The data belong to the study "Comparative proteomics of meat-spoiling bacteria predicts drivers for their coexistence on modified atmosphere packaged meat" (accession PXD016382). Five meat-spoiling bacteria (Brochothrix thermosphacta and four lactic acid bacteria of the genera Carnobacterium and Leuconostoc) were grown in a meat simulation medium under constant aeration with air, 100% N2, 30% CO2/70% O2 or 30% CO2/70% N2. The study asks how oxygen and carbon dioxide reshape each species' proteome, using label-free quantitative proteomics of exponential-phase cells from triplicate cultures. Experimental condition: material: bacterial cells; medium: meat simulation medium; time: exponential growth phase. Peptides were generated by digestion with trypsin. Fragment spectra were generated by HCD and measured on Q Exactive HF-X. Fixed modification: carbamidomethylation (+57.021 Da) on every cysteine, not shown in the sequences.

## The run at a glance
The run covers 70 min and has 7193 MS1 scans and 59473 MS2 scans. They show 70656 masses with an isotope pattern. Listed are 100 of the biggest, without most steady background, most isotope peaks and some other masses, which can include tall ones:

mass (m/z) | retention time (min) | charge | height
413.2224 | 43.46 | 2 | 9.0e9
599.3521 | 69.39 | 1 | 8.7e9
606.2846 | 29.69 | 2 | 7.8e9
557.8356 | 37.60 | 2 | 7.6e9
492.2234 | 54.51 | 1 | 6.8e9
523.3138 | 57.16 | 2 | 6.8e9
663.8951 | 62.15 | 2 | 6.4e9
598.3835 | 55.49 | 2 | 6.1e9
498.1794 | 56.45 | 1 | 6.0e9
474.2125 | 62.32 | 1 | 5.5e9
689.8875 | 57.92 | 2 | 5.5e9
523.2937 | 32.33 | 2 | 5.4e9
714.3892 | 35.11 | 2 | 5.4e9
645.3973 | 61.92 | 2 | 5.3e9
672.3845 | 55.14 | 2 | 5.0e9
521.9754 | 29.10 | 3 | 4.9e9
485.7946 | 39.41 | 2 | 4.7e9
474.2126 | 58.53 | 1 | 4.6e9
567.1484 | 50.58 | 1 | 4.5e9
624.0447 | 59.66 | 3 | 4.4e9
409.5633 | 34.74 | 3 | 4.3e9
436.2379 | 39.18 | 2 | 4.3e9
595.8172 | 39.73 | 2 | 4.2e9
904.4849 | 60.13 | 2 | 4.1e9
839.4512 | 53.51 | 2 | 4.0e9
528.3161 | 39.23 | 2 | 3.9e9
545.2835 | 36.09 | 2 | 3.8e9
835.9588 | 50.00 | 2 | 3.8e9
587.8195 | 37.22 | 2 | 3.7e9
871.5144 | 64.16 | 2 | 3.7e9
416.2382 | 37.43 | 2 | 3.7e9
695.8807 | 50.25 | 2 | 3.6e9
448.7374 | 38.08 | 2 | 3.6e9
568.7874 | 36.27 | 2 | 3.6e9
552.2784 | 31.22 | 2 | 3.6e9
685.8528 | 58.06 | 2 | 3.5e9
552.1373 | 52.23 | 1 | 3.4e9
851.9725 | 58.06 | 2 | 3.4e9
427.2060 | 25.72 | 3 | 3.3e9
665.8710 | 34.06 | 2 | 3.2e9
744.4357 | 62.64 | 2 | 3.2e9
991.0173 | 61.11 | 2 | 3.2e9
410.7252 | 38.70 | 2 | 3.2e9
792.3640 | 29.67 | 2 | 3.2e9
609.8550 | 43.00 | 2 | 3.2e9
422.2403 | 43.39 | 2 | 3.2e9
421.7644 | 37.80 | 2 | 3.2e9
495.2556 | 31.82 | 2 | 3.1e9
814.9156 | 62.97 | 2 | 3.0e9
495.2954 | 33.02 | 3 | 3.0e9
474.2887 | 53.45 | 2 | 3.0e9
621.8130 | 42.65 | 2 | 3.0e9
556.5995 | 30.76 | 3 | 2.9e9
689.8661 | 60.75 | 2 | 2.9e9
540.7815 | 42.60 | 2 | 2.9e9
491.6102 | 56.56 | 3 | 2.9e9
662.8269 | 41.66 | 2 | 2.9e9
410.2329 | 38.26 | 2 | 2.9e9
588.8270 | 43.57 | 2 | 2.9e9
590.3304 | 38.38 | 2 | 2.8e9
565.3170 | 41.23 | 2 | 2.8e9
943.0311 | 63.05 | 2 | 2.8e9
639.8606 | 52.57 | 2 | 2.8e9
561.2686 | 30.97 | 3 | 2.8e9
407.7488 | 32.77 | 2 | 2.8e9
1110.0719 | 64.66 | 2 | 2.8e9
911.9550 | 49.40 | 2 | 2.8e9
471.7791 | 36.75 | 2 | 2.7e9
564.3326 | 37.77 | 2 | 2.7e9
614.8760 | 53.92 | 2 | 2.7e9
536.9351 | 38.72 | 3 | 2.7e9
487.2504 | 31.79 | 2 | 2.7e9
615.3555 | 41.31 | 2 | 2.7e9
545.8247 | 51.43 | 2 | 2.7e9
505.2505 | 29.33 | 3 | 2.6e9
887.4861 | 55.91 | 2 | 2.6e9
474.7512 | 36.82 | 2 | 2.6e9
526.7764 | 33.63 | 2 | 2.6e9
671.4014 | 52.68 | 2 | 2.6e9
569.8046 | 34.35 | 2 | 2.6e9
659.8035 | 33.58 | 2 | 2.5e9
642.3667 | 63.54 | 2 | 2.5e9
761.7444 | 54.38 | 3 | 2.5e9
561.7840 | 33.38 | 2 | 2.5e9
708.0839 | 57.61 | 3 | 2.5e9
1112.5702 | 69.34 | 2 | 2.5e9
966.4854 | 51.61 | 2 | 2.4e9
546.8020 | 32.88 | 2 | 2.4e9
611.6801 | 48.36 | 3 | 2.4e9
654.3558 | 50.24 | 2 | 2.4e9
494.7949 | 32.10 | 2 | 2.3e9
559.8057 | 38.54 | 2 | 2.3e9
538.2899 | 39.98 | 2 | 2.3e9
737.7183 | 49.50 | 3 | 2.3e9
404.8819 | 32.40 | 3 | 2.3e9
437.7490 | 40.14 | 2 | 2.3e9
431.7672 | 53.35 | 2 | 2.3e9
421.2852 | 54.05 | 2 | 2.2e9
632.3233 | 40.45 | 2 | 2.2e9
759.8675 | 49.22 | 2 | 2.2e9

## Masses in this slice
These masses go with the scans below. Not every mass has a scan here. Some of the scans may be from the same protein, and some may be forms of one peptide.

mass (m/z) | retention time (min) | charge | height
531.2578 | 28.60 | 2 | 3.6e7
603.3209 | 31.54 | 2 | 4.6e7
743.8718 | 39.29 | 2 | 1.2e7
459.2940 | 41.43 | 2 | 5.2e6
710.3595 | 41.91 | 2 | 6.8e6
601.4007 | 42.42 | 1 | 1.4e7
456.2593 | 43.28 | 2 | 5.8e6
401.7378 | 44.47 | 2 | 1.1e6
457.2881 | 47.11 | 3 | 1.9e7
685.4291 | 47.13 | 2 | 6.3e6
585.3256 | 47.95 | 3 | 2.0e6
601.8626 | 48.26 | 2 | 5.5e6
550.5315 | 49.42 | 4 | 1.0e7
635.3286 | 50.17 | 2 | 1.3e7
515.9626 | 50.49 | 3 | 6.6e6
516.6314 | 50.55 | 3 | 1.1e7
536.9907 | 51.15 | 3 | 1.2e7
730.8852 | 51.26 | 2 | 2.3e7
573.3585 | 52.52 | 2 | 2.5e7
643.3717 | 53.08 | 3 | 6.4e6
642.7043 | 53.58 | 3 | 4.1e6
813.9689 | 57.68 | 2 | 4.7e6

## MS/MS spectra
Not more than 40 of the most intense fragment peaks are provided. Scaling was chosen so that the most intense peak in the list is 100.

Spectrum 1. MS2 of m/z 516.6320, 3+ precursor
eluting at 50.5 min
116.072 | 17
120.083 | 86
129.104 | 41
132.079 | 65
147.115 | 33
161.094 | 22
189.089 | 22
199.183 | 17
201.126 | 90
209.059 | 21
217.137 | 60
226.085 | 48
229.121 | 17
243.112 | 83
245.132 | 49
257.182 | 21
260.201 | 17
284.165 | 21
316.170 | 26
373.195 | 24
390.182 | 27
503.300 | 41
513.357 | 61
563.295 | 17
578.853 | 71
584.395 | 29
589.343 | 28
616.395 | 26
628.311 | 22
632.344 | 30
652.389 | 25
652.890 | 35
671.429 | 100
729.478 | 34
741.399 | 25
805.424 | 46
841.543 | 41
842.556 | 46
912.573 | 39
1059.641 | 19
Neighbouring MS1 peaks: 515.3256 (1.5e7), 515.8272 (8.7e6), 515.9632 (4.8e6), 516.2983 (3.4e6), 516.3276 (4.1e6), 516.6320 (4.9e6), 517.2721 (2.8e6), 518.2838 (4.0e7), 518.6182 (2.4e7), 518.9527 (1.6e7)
Labelled peaks:
147.115: y1
513.357: y4
257.182: y4 2+
584.395: y5
671.429: y6
841.543: y8
912.573: y9
1059.641: y10
578.853: y11 2+
652.389: y12 2+
243.112: b2
390.182: b3
129.104: y1-H2O
226.085: b2-NH3
201.126: int. IS
217.137: int. FP-CO
245.132: int. FP
316.170: int. PFA
373.195: int. QFP
120.083: Imm-F
652.890: y12 2+ isotope
Peptide: NQFPFAGISAPLRK with an M+2 precursor
Probability correct: 0.99
Protein: DNA alkylation repair protein (MX635_03580, A0AAW8R938)

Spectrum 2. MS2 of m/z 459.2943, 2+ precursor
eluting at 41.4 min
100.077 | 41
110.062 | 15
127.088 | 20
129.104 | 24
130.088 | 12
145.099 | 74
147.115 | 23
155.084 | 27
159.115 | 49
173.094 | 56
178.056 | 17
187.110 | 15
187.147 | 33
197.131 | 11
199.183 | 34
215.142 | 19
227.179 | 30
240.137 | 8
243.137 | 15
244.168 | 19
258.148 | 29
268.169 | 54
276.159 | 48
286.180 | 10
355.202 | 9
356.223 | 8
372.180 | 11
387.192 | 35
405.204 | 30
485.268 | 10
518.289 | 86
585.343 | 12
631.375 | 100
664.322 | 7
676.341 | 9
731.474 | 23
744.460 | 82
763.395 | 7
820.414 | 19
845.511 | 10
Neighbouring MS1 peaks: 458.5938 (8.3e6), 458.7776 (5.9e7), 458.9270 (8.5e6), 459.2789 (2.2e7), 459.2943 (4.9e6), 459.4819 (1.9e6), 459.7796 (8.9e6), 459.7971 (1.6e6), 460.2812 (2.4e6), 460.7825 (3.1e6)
Labelled peaks:
147.115: y1
731.474: y7
187.110: b2
258.148: b3
130.088: y1-NH3
215.142: y4-NH3 2+
240.137: b3-H2O
159.115: a2
Peptide: SVATISIVK
Probability correct: 0.90
Protein: 3D domain-containing protein (MX635_02385, A0AAW8R846)

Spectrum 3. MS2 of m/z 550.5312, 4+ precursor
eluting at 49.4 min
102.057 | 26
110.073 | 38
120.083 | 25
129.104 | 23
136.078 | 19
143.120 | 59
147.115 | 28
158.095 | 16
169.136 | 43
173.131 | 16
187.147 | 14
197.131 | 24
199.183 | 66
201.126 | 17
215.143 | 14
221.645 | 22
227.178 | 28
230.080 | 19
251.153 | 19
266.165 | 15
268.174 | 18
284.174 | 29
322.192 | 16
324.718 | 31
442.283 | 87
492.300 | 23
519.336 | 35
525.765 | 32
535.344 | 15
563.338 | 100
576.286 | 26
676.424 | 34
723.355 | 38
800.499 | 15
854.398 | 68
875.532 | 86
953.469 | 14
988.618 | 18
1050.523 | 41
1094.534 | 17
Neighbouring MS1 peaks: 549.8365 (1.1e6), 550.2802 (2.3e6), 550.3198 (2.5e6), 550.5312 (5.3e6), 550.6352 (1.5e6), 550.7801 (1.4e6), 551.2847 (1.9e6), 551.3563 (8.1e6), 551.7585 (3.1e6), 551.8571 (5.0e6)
Labelled peaks:
147.115: y1
284.174: y2
576.286: y4
723.355: y5
854.398: y6
953.469: y7
1050.523: y8
525.765: y8 2+
492.300: b5
563.338: b6
676.424: b7
129.104: y1-H2O
266.165: y2-H2O
143.120: a2
535.344: a6
169.136: int. PV-CO
197.131: int. PV
199.183: int. LL-CO
227.178: int. LL
230.080: int. DN
251.153: int. LH
322.192: int. LHA
102.057: Imm-E
110.073: Imm-H
120.083: Imm-F
136.078: Imm-Y
Peptide: GLLHAAIEDNNPVMFYEHK with an M+1 precursor
Probability correct: 0.98
Protein: Alpha-ketoacid dehydrogenase subunit beta (CKN69_08865, A0A2R7ZVS2)

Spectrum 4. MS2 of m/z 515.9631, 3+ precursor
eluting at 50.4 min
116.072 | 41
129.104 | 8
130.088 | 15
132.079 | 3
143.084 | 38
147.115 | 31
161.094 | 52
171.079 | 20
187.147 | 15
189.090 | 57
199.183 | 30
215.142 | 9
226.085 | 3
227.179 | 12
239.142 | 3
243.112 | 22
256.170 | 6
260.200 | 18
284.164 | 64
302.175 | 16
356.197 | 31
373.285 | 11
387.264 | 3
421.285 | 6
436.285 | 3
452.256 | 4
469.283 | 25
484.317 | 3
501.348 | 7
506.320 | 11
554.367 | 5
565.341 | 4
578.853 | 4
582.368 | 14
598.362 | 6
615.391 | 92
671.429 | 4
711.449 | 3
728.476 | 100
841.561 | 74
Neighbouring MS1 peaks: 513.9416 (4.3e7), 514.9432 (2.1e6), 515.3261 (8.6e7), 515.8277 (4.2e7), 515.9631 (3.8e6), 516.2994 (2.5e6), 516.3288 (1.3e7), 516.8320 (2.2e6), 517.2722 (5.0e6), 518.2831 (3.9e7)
Labelled peaks:
147.115: y1
671.429: y6
578.853: y11 2+
243.112: b2
130.088: y1-NH3
226.085: b2-NH3
Peptide: NQFPFAGISAPLRK
Probability correct: 0.30
Protein: DNA alkylation repair protein (MX635_03580, A0AAW8R938), if the peptide is right

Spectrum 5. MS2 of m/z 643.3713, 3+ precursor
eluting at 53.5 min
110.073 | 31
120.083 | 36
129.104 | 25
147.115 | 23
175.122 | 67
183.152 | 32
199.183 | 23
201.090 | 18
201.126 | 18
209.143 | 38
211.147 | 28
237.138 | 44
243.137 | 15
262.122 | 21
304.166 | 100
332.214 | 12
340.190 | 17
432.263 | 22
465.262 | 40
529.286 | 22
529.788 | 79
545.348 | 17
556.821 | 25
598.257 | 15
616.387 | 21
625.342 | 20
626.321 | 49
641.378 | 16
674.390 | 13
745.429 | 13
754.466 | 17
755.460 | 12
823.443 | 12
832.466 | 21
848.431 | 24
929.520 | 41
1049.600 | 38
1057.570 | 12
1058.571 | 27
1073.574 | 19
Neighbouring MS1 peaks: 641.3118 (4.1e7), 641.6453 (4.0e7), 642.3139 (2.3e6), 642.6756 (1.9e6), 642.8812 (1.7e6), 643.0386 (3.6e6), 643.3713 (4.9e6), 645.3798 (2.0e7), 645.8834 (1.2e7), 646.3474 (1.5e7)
Labelled peaks:
175.122: y1
432.263: y4
545.348: y5
616.387: y6
745.429: y7
832.466: y8
929.520: y9
465.262: y9 2+
1073.574: y11
641.378: b6
Peptide: GNKIDILVGSPSEALSLGR with an M+2 precursor
Probability correct: 0.90
Protein: 3D domain-containing protein (MX635_02385, A0AAW8R846)

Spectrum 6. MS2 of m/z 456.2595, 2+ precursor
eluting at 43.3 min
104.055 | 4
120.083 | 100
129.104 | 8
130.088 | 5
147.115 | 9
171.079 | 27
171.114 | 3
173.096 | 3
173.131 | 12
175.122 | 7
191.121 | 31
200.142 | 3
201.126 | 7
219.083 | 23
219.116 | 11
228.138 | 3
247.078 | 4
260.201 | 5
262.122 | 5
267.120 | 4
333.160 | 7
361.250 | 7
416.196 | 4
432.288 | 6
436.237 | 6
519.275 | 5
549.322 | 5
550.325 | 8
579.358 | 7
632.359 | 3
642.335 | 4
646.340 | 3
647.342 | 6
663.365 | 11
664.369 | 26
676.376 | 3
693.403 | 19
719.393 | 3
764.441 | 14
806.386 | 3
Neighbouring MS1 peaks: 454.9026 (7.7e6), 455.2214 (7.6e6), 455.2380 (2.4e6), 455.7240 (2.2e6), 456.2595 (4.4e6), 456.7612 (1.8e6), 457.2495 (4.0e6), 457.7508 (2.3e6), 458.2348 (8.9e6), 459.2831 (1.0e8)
Labelled peaks:
147.115: y1
260.201: y2
361.250: y3
432.288: y4
579.358: y5
693.403: y6
764.441: y7
219.116: b2
333.160: b3
129.104: y1-H2O
130.088: y1-NH3
676.376: y6-NH3
191.121: a2
173.096: int. AT
262.122: int. NF
120.083: Imm-F
Peptide: FANFATLK
Probability correct: 0.99
Protein: Alpha/beta hydrolase (CKN69_03500, A0A7Z8G4Y5)

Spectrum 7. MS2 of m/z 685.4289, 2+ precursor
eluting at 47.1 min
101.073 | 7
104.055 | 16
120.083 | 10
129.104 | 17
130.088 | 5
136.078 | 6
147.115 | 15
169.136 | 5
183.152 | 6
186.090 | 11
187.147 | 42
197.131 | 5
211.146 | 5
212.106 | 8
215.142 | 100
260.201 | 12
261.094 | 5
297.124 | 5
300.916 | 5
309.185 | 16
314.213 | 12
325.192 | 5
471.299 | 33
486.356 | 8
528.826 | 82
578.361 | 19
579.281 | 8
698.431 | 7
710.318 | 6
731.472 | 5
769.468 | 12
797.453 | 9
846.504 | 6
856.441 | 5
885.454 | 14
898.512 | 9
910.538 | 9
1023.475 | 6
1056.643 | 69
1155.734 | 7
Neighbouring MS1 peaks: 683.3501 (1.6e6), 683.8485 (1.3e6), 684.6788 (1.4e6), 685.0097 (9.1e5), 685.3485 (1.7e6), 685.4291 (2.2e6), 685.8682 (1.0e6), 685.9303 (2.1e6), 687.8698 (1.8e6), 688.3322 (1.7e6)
Labelled peaks:
147.115: y1
260.201: y2
731.472: y6
846.504: y7
1056.643: y9
528.826: y9 2+
578.361: y10 2+
215.142: b2
314.213: b3
129.104: y1-H2O
130.088: y1-NH3
197.131: b2-H2O
187.147: a2
183.152: int. PL-CO
211.146: int. PL
Peptide: TLVPLDKETILK
Probability correct: 0.99
Protein: Alpha-ketoacid dehydrogenase subunit beta (CKN69_08865, A0A2R7ZVS2)
Apparently also in the isolation window: KSSEFMQGQMEANLPNLK/3 at m/z 684.68, with y4 471.299, b5 579.281, y6 698.431, y7 769.468, y8 898.512, b9 1023.475

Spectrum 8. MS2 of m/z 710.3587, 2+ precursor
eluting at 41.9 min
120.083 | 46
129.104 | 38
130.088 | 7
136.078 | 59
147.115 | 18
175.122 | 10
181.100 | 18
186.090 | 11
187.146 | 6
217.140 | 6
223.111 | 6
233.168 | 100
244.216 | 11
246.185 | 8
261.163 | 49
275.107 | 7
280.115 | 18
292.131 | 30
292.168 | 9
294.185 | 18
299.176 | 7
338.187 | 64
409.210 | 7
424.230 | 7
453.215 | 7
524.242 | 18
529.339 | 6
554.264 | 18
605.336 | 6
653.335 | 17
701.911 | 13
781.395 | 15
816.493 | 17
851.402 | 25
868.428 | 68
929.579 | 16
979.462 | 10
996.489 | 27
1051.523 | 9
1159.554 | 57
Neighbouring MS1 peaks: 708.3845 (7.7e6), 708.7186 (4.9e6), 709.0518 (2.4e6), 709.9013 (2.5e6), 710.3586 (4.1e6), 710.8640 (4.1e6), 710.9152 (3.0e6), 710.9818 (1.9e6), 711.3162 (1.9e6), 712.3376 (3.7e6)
Labelled peaks:
175.122: y1
338.187: y2
453.215: y3
554.264: y4
653.335: y5
781.395: y6
868.428: y7
996.489: y8
1159.554: y9
261.163: b2
424.230: b3
851.402: y7-NH3
979.462: y8-NH3
233.168: a2
292.131: int. YQ
120.083: Imm-F
136.078: Imm-Y
Peptide: FIYQSQVTDYR
Probability correct: 0.99
Protein: Alpha/beta hydrolase (CKN69_03500, A0A7Z8G4Y5)

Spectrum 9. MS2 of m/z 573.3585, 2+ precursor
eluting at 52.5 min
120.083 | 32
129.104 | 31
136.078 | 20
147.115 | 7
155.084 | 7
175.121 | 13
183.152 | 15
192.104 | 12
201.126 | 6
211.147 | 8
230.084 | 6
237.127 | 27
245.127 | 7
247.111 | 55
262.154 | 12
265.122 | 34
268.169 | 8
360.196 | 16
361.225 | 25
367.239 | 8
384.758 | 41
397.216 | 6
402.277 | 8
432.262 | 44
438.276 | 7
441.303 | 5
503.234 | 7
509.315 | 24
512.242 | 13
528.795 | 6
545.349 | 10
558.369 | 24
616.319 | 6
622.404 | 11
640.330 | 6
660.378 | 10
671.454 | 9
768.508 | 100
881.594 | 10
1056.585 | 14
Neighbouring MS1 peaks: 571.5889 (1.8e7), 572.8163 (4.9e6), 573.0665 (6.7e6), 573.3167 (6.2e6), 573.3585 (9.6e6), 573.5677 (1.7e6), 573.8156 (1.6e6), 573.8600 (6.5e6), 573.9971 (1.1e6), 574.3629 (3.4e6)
Labelled peaks:
147.115: y1
402.277: y4
558.369: y6
671.454: y7
768.508: y8
384.758: y8 2+
881.594: y9
441.303: y9 2+
265.122: b2
129.104: y1-H2O
247.111: b2-H2O
360.196: b3-H2O
237.127: a2
183.152: int. IP-CO
211.147: int. IP
268.169: int. PIG
367.239: int. PIGV
438.276: int. PIGVA
509.315: int. PIGVAA
136.078: Imm-Y
Peptide: YTIPIGVAAIK
Probability correct: 0.99
Protein: Alpha-ketoacid dehydrogenase subunit beta (CKN69_08865, A0A2R7ZVS2)
Apparently also in the isolation window: KNEMINNFIKPGLEDLAVSR/4 at m/z 572.82, with y1 175.121, y2 262.154, y3 361.225, y4 432.262, b4 503.234, y5 545.349, b5 616.319, y6 660.378, y10 1056.585

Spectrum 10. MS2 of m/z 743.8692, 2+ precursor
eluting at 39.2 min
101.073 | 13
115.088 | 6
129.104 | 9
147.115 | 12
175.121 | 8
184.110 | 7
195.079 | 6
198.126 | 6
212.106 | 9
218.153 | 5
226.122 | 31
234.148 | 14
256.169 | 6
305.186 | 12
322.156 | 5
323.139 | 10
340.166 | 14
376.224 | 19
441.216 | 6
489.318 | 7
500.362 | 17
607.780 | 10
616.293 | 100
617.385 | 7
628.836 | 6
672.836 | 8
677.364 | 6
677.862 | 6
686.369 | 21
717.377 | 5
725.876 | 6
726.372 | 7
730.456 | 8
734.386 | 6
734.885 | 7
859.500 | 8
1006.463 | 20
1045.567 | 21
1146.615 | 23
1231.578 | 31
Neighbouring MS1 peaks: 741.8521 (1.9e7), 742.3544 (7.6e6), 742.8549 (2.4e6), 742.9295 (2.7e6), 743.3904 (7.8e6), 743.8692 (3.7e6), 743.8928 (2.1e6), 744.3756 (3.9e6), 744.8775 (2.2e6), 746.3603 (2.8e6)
Labelled peaks:
147.115: y1
218.153: y2
1006.463: y9
1231.578: y11
616.293: y11 2+
672.836: y12 2+
256.169: b3
129.104: y1-H2O
607.780: y11-NH3 2+
115.088: a2
101.073: Imm-Q
Peptide: AAIPQCEDIEAAAK
Probability correct: 0.90
Protein: Alpha-ketoacid dehydrogenase subunit beta (CKN69_08865, A0A2R7ZVS2)

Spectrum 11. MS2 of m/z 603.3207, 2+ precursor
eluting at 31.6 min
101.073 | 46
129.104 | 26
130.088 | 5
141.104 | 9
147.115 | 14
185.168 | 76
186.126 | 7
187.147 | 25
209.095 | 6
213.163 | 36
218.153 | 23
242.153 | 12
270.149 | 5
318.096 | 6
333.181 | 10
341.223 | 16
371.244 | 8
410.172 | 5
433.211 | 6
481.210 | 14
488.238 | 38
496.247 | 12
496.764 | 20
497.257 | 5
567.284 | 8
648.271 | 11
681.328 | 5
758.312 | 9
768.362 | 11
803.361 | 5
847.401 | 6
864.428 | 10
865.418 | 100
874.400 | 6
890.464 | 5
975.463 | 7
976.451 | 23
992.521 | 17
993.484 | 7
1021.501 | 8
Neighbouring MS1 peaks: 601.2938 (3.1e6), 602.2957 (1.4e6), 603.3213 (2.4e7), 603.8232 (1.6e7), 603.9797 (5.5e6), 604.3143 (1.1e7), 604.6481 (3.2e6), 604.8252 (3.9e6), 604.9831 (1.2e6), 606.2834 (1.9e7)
Labelled peaks:
147.115: y1
218.153: y2
333.181: y3
496.247: y4
567.284: y5
681.328: y6
768.362: y7
865.418: y8
433.211: y8 2+
993.484: y9
213.163: b2
341.223: b3
129.104: y1-H2O
130.088: y1-NH3
847.401: y8-H2O
975.463: y9-H2O
976.451: y9-NH3
488.238: y9-H2O 2+
185.168: a2
242.153: int. IQ
648.271: int. PSNAYD
101.073: Imm-Q
Peptide: VIQPSNAYDAK
Probability correct: 0.99
Protein: Alpha-ketoacid dehydrogenase subunit beta (CKN69_08865, A0A2R7ZVS2)

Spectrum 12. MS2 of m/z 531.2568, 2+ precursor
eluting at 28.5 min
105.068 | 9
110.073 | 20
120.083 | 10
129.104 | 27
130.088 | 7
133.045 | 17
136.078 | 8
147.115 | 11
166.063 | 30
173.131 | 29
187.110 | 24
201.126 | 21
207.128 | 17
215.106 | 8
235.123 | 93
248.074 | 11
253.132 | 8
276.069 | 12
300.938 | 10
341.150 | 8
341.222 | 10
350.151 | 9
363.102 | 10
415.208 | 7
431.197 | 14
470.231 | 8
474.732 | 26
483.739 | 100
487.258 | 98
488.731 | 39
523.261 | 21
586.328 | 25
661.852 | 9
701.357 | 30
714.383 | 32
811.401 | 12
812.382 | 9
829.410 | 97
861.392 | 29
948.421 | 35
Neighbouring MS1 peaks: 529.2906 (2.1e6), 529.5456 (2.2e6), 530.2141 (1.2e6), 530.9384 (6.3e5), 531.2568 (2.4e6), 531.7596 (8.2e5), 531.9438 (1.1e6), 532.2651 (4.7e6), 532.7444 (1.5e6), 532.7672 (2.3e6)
Labelled peaks:
147.115: y1
487.258: y4
586.328: y5
701.357: y6
861.392: y7
431.197: y7 2+
948.421: y8
201.126: b2
129.104: y1-H2O
130.088: y1-NH3
470.231: y4-NH3
173.131: a2
341.150: int. PNE
363.102: int. SCD
133.045: Imm-C(cam)
Peptide: LSCDVPNEK
Probability correct: 0.99
Protein: Alpha-ketoacid dehydrogenase subunit beta (CKN69_08865, A0A2R7ZVS2)

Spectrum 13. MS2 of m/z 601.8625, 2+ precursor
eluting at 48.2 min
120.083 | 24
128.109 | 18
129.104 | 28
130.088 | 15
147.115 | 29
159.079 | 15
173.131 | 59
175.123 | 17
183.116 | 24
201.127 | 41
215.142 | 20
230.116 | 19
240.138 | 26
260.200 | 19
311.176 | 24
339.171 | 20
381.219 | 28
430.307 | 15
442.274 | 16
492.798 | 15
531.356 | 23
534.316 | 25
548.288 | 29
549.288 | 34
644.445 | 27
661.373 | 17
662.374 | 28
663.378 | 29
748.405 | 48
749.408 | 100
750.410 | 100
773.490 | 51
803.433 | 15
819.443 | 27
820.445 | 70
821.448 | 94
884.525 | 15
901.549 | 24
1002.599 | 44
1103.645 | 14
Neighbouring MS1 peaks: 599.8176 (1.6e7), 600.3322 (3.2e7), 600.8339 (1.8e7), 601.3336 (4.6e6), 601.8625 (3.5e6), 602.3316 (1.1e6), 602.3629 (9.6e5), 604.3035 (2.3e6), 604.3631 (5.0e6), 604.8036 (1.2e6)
Labelled peaks:
147.115: y1
260.200: y2
430.307: y4
531.356: y5
644.445: y6
773.490: y7
901.549: y8
1002.599: y9
1103.645: y10
201.127: b2
129.104: y1-H2O
130.088: y1-NH3
884.525: y8-NH3
442.274: y8-H2O 2+
492.798: y9-H2O 2+
183.116: b2-H2O
173.131: a2
Peptide: VTTQELTGIIK
Probability correct: 0.99
Protein: YibE/F-like family protein (CKN69_01715, A0A7Z8G587)

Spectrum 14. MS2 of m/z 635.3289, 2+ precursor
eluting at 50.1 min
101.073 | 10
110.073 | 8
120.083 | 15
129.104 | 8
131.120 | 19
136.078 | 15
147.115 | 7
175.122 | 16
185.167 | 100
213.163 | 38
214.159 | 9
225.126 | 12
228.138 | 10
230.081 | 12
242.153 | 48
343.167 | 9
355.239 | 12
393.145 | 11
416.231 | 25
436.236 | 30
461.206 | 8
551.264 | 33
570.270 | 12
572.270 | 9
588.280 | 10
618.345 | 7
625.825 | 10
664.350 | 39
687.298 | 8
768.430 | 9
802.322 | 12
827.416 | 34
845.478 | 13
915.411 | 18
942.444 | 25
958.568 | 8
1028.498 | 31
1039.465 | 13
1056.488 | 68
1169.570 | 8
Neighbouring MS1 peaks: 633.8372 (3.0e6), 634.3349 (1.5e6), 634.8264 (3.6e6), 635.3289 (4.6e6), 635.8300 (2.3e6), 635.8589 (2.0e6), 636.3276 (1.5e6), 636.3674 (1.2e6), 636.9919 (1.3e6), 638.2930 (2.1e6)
Labelled peaks: no ion series assigned
Peptide: no reliable match

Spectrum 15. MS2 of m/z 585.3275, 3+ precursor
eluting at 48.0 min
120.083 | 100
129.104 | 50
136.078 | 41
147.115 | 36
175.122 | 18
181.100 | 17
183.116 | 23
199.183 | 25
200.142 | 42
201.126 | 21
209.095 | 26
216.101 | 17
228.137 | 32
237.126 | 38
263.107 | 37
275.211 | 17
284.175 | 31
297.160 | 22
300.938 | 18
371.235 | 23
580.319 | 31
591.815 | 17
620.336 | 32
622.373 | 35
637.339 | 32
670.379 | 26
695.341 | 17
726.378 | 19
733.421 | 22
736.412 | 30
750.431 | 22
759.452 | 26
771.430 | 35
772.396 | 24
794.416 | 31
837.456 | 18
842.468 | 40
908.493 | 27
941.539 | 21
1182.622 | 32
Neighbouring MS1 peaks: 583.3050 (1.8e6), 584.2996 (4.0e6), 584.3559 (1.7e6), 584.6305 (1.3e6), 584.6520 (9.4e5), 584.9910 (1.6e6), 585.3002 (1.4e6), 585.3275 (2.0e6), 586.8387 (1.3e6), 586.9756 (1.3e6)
Labelled peaks:
147.115: y1
284.175: y2
670.379: y6
771.430: y7
842.468: y8
941.539: y9
129.104: y1-H2O
209.095: b2-NH3
695.341: b7-H2O
794.416: b8-H2O
371.235: int. TVVA
Peptide: QPGTDITVVATGVMVHK with an M+1 precursor
Probability correct: 0.90
Protein: Alpha-ketoacid dehydrogenase subunit beta (CKN69_08865, A0A2R7ZVS2)

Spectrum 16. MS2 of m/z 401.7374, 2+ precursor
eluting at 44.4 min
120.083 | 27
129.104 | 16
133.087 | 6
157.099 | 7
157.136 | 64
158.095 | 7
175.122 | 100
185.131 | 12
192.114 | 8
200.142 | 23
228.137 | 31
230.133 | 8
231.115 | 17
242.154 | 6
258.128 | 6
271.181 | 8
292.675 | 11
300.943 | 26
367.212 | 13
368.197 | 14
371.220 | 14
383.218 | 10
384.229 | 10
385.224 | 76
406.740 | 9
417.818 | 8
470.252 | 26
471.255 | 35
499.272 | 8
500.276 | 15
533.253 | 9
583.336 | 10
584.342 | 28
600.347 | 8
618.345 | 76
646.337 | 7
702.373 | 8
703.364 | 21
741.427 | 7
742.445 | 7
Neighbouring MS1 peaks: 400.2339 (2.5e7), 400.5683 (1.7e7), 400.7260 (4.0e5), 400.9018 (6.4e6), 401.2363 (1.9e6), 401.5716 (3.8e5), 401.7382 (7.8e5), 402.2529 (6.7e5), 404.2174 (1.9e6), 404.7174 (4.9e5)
Labelled peaks:
175.122: y1
618.345: y5
185.131: b2
242.154: b3
158.095: y1-NH3
271.181: y2-NH3
157.136: a2
Peptide: AIGWSLR
Probability correct: 0.75
Protein: DNA alkylation repair protein (MX635_03580, A0AAW8R938), if the peptide is right

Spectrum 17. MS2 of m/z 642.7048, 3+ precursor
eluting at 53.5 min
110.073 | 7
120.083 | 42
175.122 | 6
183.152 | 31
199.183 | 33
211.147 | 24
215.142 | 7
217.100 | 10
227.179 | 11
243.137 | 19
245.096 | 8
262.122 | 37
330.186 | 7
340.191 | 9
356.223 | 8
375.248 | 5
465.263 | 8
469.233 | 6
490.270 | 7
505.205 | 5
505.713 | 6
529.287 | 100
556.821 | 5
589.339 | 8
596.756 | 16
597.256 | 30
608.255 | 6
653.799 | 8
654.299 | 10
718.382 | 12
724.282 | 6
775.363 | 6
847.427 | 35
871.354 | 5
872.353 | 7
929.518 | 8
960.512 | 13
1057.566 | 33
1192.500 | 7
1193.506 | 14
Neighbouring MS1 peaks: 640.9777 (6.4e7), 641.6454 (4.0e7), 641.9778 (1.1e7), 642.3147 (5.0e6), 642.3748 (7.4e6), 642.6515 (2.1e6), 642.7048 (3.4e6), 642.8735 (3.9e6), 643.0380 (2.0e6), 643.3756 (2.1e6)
Labelled peaks:
175.122: y1
929.518: y9
465.263: y9 2+
Peptide: GNKIDILVGSPSEALSLGR
Probability correct: 0.60
Protein: 3D domain-containing protein (MX635_02385, A0AAW8R846), if the peptide is right

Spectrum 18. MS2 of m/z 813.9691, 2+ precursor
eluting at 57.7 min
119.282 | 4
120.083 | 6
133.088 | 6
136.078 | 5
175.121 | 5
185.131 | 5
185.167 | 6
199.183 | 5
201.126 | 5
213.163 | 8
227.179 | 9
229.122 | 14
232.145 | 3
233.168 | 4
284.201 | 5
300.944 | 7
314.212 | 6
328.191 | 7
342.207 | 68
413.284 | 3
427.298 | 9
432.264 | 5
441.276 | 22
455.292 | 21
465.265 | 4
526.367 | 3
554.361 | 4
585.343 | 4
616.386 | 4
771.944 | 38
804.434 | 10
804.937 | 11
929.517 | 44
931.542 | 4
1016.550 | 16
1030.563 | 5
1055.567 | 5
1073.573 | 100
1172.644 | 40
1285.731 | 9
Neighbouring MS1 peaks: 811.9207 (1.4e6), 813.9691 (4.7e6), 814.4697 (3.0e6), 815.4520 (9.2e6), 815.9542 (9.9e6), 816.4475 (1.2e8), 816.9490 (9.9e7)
Labelled peaks:
175.121: y1
232.145: y2
432.264: y4
616.386: y6
929.517: y9
465.265: y9 2+
1016.550: y10
1073.573: y11
1172.644: y12
1285.731: y13
229.122: b2
342.207: b3
455.292: b4
554.361: b5
1055.567: y11-H2O
201.126: a2
314.212: a3
427.298: a4
526.367: a5
185.131: int. AL
185.167: int. LV-CO
199.183: int. IL-CO
213.163: int. LV
227.179: int. IL
441.276: int. DILV
Peptide: IDILVGSPSEALSLGR
Probability correct: 0.99
Protein: 3D domain-containing protein (MX635_02385, A0AAW8R846)

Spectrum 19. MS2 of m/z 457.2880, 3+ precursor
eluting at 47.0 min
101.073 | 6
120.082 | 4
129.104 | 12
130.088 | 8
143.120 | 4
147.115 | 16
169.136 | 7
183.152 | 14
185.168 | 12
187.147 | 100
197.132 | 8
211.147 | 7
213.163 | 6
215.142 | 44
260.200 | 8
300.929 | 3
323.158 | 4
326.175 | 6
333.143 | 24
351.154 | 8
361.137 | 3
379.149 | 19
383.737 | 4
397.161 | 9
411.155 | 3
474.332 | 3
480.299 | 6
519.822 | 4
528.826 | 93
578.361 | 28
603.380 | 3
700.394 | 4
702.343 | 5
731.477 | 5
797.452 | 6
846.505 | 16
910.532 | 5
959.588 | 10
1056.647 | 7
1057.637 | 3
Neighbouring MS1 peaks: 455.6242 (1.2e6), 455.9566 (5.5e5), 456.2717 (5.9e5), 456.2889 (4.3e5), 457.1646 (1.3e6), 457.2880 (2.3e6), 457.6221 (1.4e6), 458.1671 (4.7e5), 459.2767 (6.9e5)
The same neutral mass as scan 7, at another charge and at about the same time. Recurring here: scan 7's b2, y1, y2, y6, y7, y9, y9 2+ and y10 2+.
Labelled peaks:
147.115: y1
260.200: y2
187.147: y3 2+
474.332: y4
603.380: y5
731.477: y6
846.505: y7
959.588: y8
480.299: y8 2+
1056.647: y9
528.826: y9 2+
578.361: y10 2+
215.142: b2
129.104: y1-H2O
130.088: y1-NH3
519.822: y9-H2O 2+
197.132: b2-H2O
183.152: int. PL-CO
185.168: int. LV-CO
211.147: int. PL
213.163: int. LV
326.175: int. PLD
Peptide: TLVPLDKETILK
Probability correct: 0.99
Protein: Alpha-ketoacid dehydrogenase subunit beta (CKN69_08865, A0A2R7ZVS2)

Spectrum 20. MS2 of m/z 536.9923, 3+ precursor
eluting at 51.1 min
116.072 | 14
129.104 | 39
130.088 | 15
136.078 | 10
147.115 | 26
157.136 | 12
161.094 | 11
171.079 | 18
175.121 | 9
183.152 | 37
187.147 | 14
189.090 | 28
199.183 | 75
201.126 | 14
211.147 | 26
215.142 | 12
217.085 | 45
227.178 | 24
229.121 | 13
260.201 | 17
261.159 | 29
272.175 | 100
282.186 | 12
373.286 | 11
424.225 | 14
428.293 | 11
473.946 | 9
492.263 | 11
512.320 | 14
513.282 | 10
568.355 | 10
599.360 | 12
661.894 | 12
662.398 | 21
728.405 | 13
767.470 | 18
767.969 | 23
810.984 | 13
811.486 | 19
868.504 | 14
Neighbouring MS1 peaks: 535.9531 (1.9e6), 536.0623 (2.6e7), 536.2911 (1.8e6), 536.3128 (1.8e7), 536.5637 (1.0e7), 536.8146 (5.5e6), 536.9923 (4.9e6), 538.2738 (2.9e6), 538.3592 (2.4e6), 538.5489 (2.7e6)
Labelled peaks:
175.121: y1
272.175: y2
599.360: y5
728.405: y6
568.355: b6
Peptide: KLAPTGISLEVIDPR
Probability correct: 0.90
Protein: Alpha-ketoacid dehydrogenase subunit beta (CKN69_08865, A0A2R7ZVS2)

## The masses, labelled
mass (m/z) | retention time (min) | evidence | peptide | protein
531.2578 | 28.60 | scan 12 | LSCDVPNEK | Alpha-ketoacid dehydrogenase subunit beta (A0A2R7ZVS2)
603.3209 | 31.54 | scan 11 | VIQPSNAYDAK | Alpha-ketoacid dehydrogenase subunit beta (A0A2R7ZVS2)
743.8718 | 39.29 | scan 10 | AAIPQCEDIEAAAK | Alpha-ketoacid dehydrogenase subunit beta (A0A2R7ZVS2)
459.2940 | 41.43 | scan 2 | SVATISIVK | 3D domain-containing protein (A0AAW8R846)
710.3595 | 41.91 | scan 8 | FIYQSQVTDYR | Alpha/beta hydrolase (A0A7Z8G4Y5)
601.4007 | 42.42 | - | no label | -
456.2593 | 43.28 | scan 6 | FANFATLK | Alpha/beta hydrolase (A0A7Z8G4Y5)
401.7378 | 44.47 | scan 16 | AIGWSLR (uncertain) | DNA alkylation repair protein (A0AAW8R938), if the peptide is right
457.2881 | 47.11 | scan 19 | TLVPLDKETILK | Alpha-ketoacid dehydrogenase subunit beta (A0A2R7ZVS2)
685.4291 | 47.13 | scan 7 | TLVPLDKETILK | Alpha-ketoacid dehydrogenase subunit beta (A0A2R7ZVS2)
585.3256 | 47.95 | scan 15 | QPGTDITVVATGVMVHK with an M+1 precursor | Alpha-ketoacid dehydrogenase subunit beta (A0A2R7ZVS2)
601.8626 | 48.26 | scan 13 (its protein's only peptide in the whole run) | VTTQELTGIIK | YibE/F-like family protein (A0A7Z8G587) (rests on one peptide)
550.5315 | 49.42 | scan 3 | GLLHAAIEDNNPVMFYEHK with an M+1 precursor | Alpha-ketoacid dehydrogenase subunit beta (A0A2R7ZVS2)
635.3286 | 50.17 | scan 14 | no label | -
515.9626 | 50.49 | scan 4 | NQFPFAGISAPLRK (only a guess) | DNA alkylation repair protein (A0AAW8R938), if the peptide is right
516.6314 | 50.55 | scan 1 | NQFPFAGISAPLRK with an M+2 precursor | DNA alkylation repair protein (A0AAW8R938)
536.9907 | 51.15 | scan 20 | KLAPTGISLEVIDPR | Alpha-ketoacid dehydrogenase subunit beta (A0A2R7ZVS2)
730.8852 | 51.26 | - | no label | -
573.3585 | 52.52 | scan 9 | YTIPIGVAAIK | Alpha-ketoacid dehydrogenase subunit beta (A0A2R7ZVS2)
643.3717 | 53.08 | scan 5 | GNKIDILVGSPSEALSLGR with an M+2 precursor | 3D domain-containing protein (A0AAW8R846)
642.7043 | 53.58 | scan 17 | GNKIDILVGSPSEALSLGR (uncertain) | 3D domain-containing protein (A0AAW8R846), if the peptide is right
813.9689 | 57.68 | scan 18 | IDILVGSPSEALSLGR | 3D domain-containing protein (A0AAW8R846)

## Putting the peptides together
- Scans 2, 5 and 18: 3 peptides of 3D domain-containing protein (MX635_02385, A0AAW8R846). These scans cover residues 193-220 of its 220 residues. Scan 17 may belong here too.
- Scans 3, 7, 9, 10, 11, 12, 15, 19 and 20: 8 peptides of Alpha-ketoacid dehydrogenase subunit beta (CKN69_08865, A0A2R7ZVS2). These scans cover residues 145-174, 179-215, 222-248 and 308-321 of its 329 residues.
- Scans 6 and 8: 2 peptides of Alpha/beta hydrolase (CKN69_03500, A0A7Z8G4Y5). These scans cover residues 208-215 and 251-261 of its 292 residues.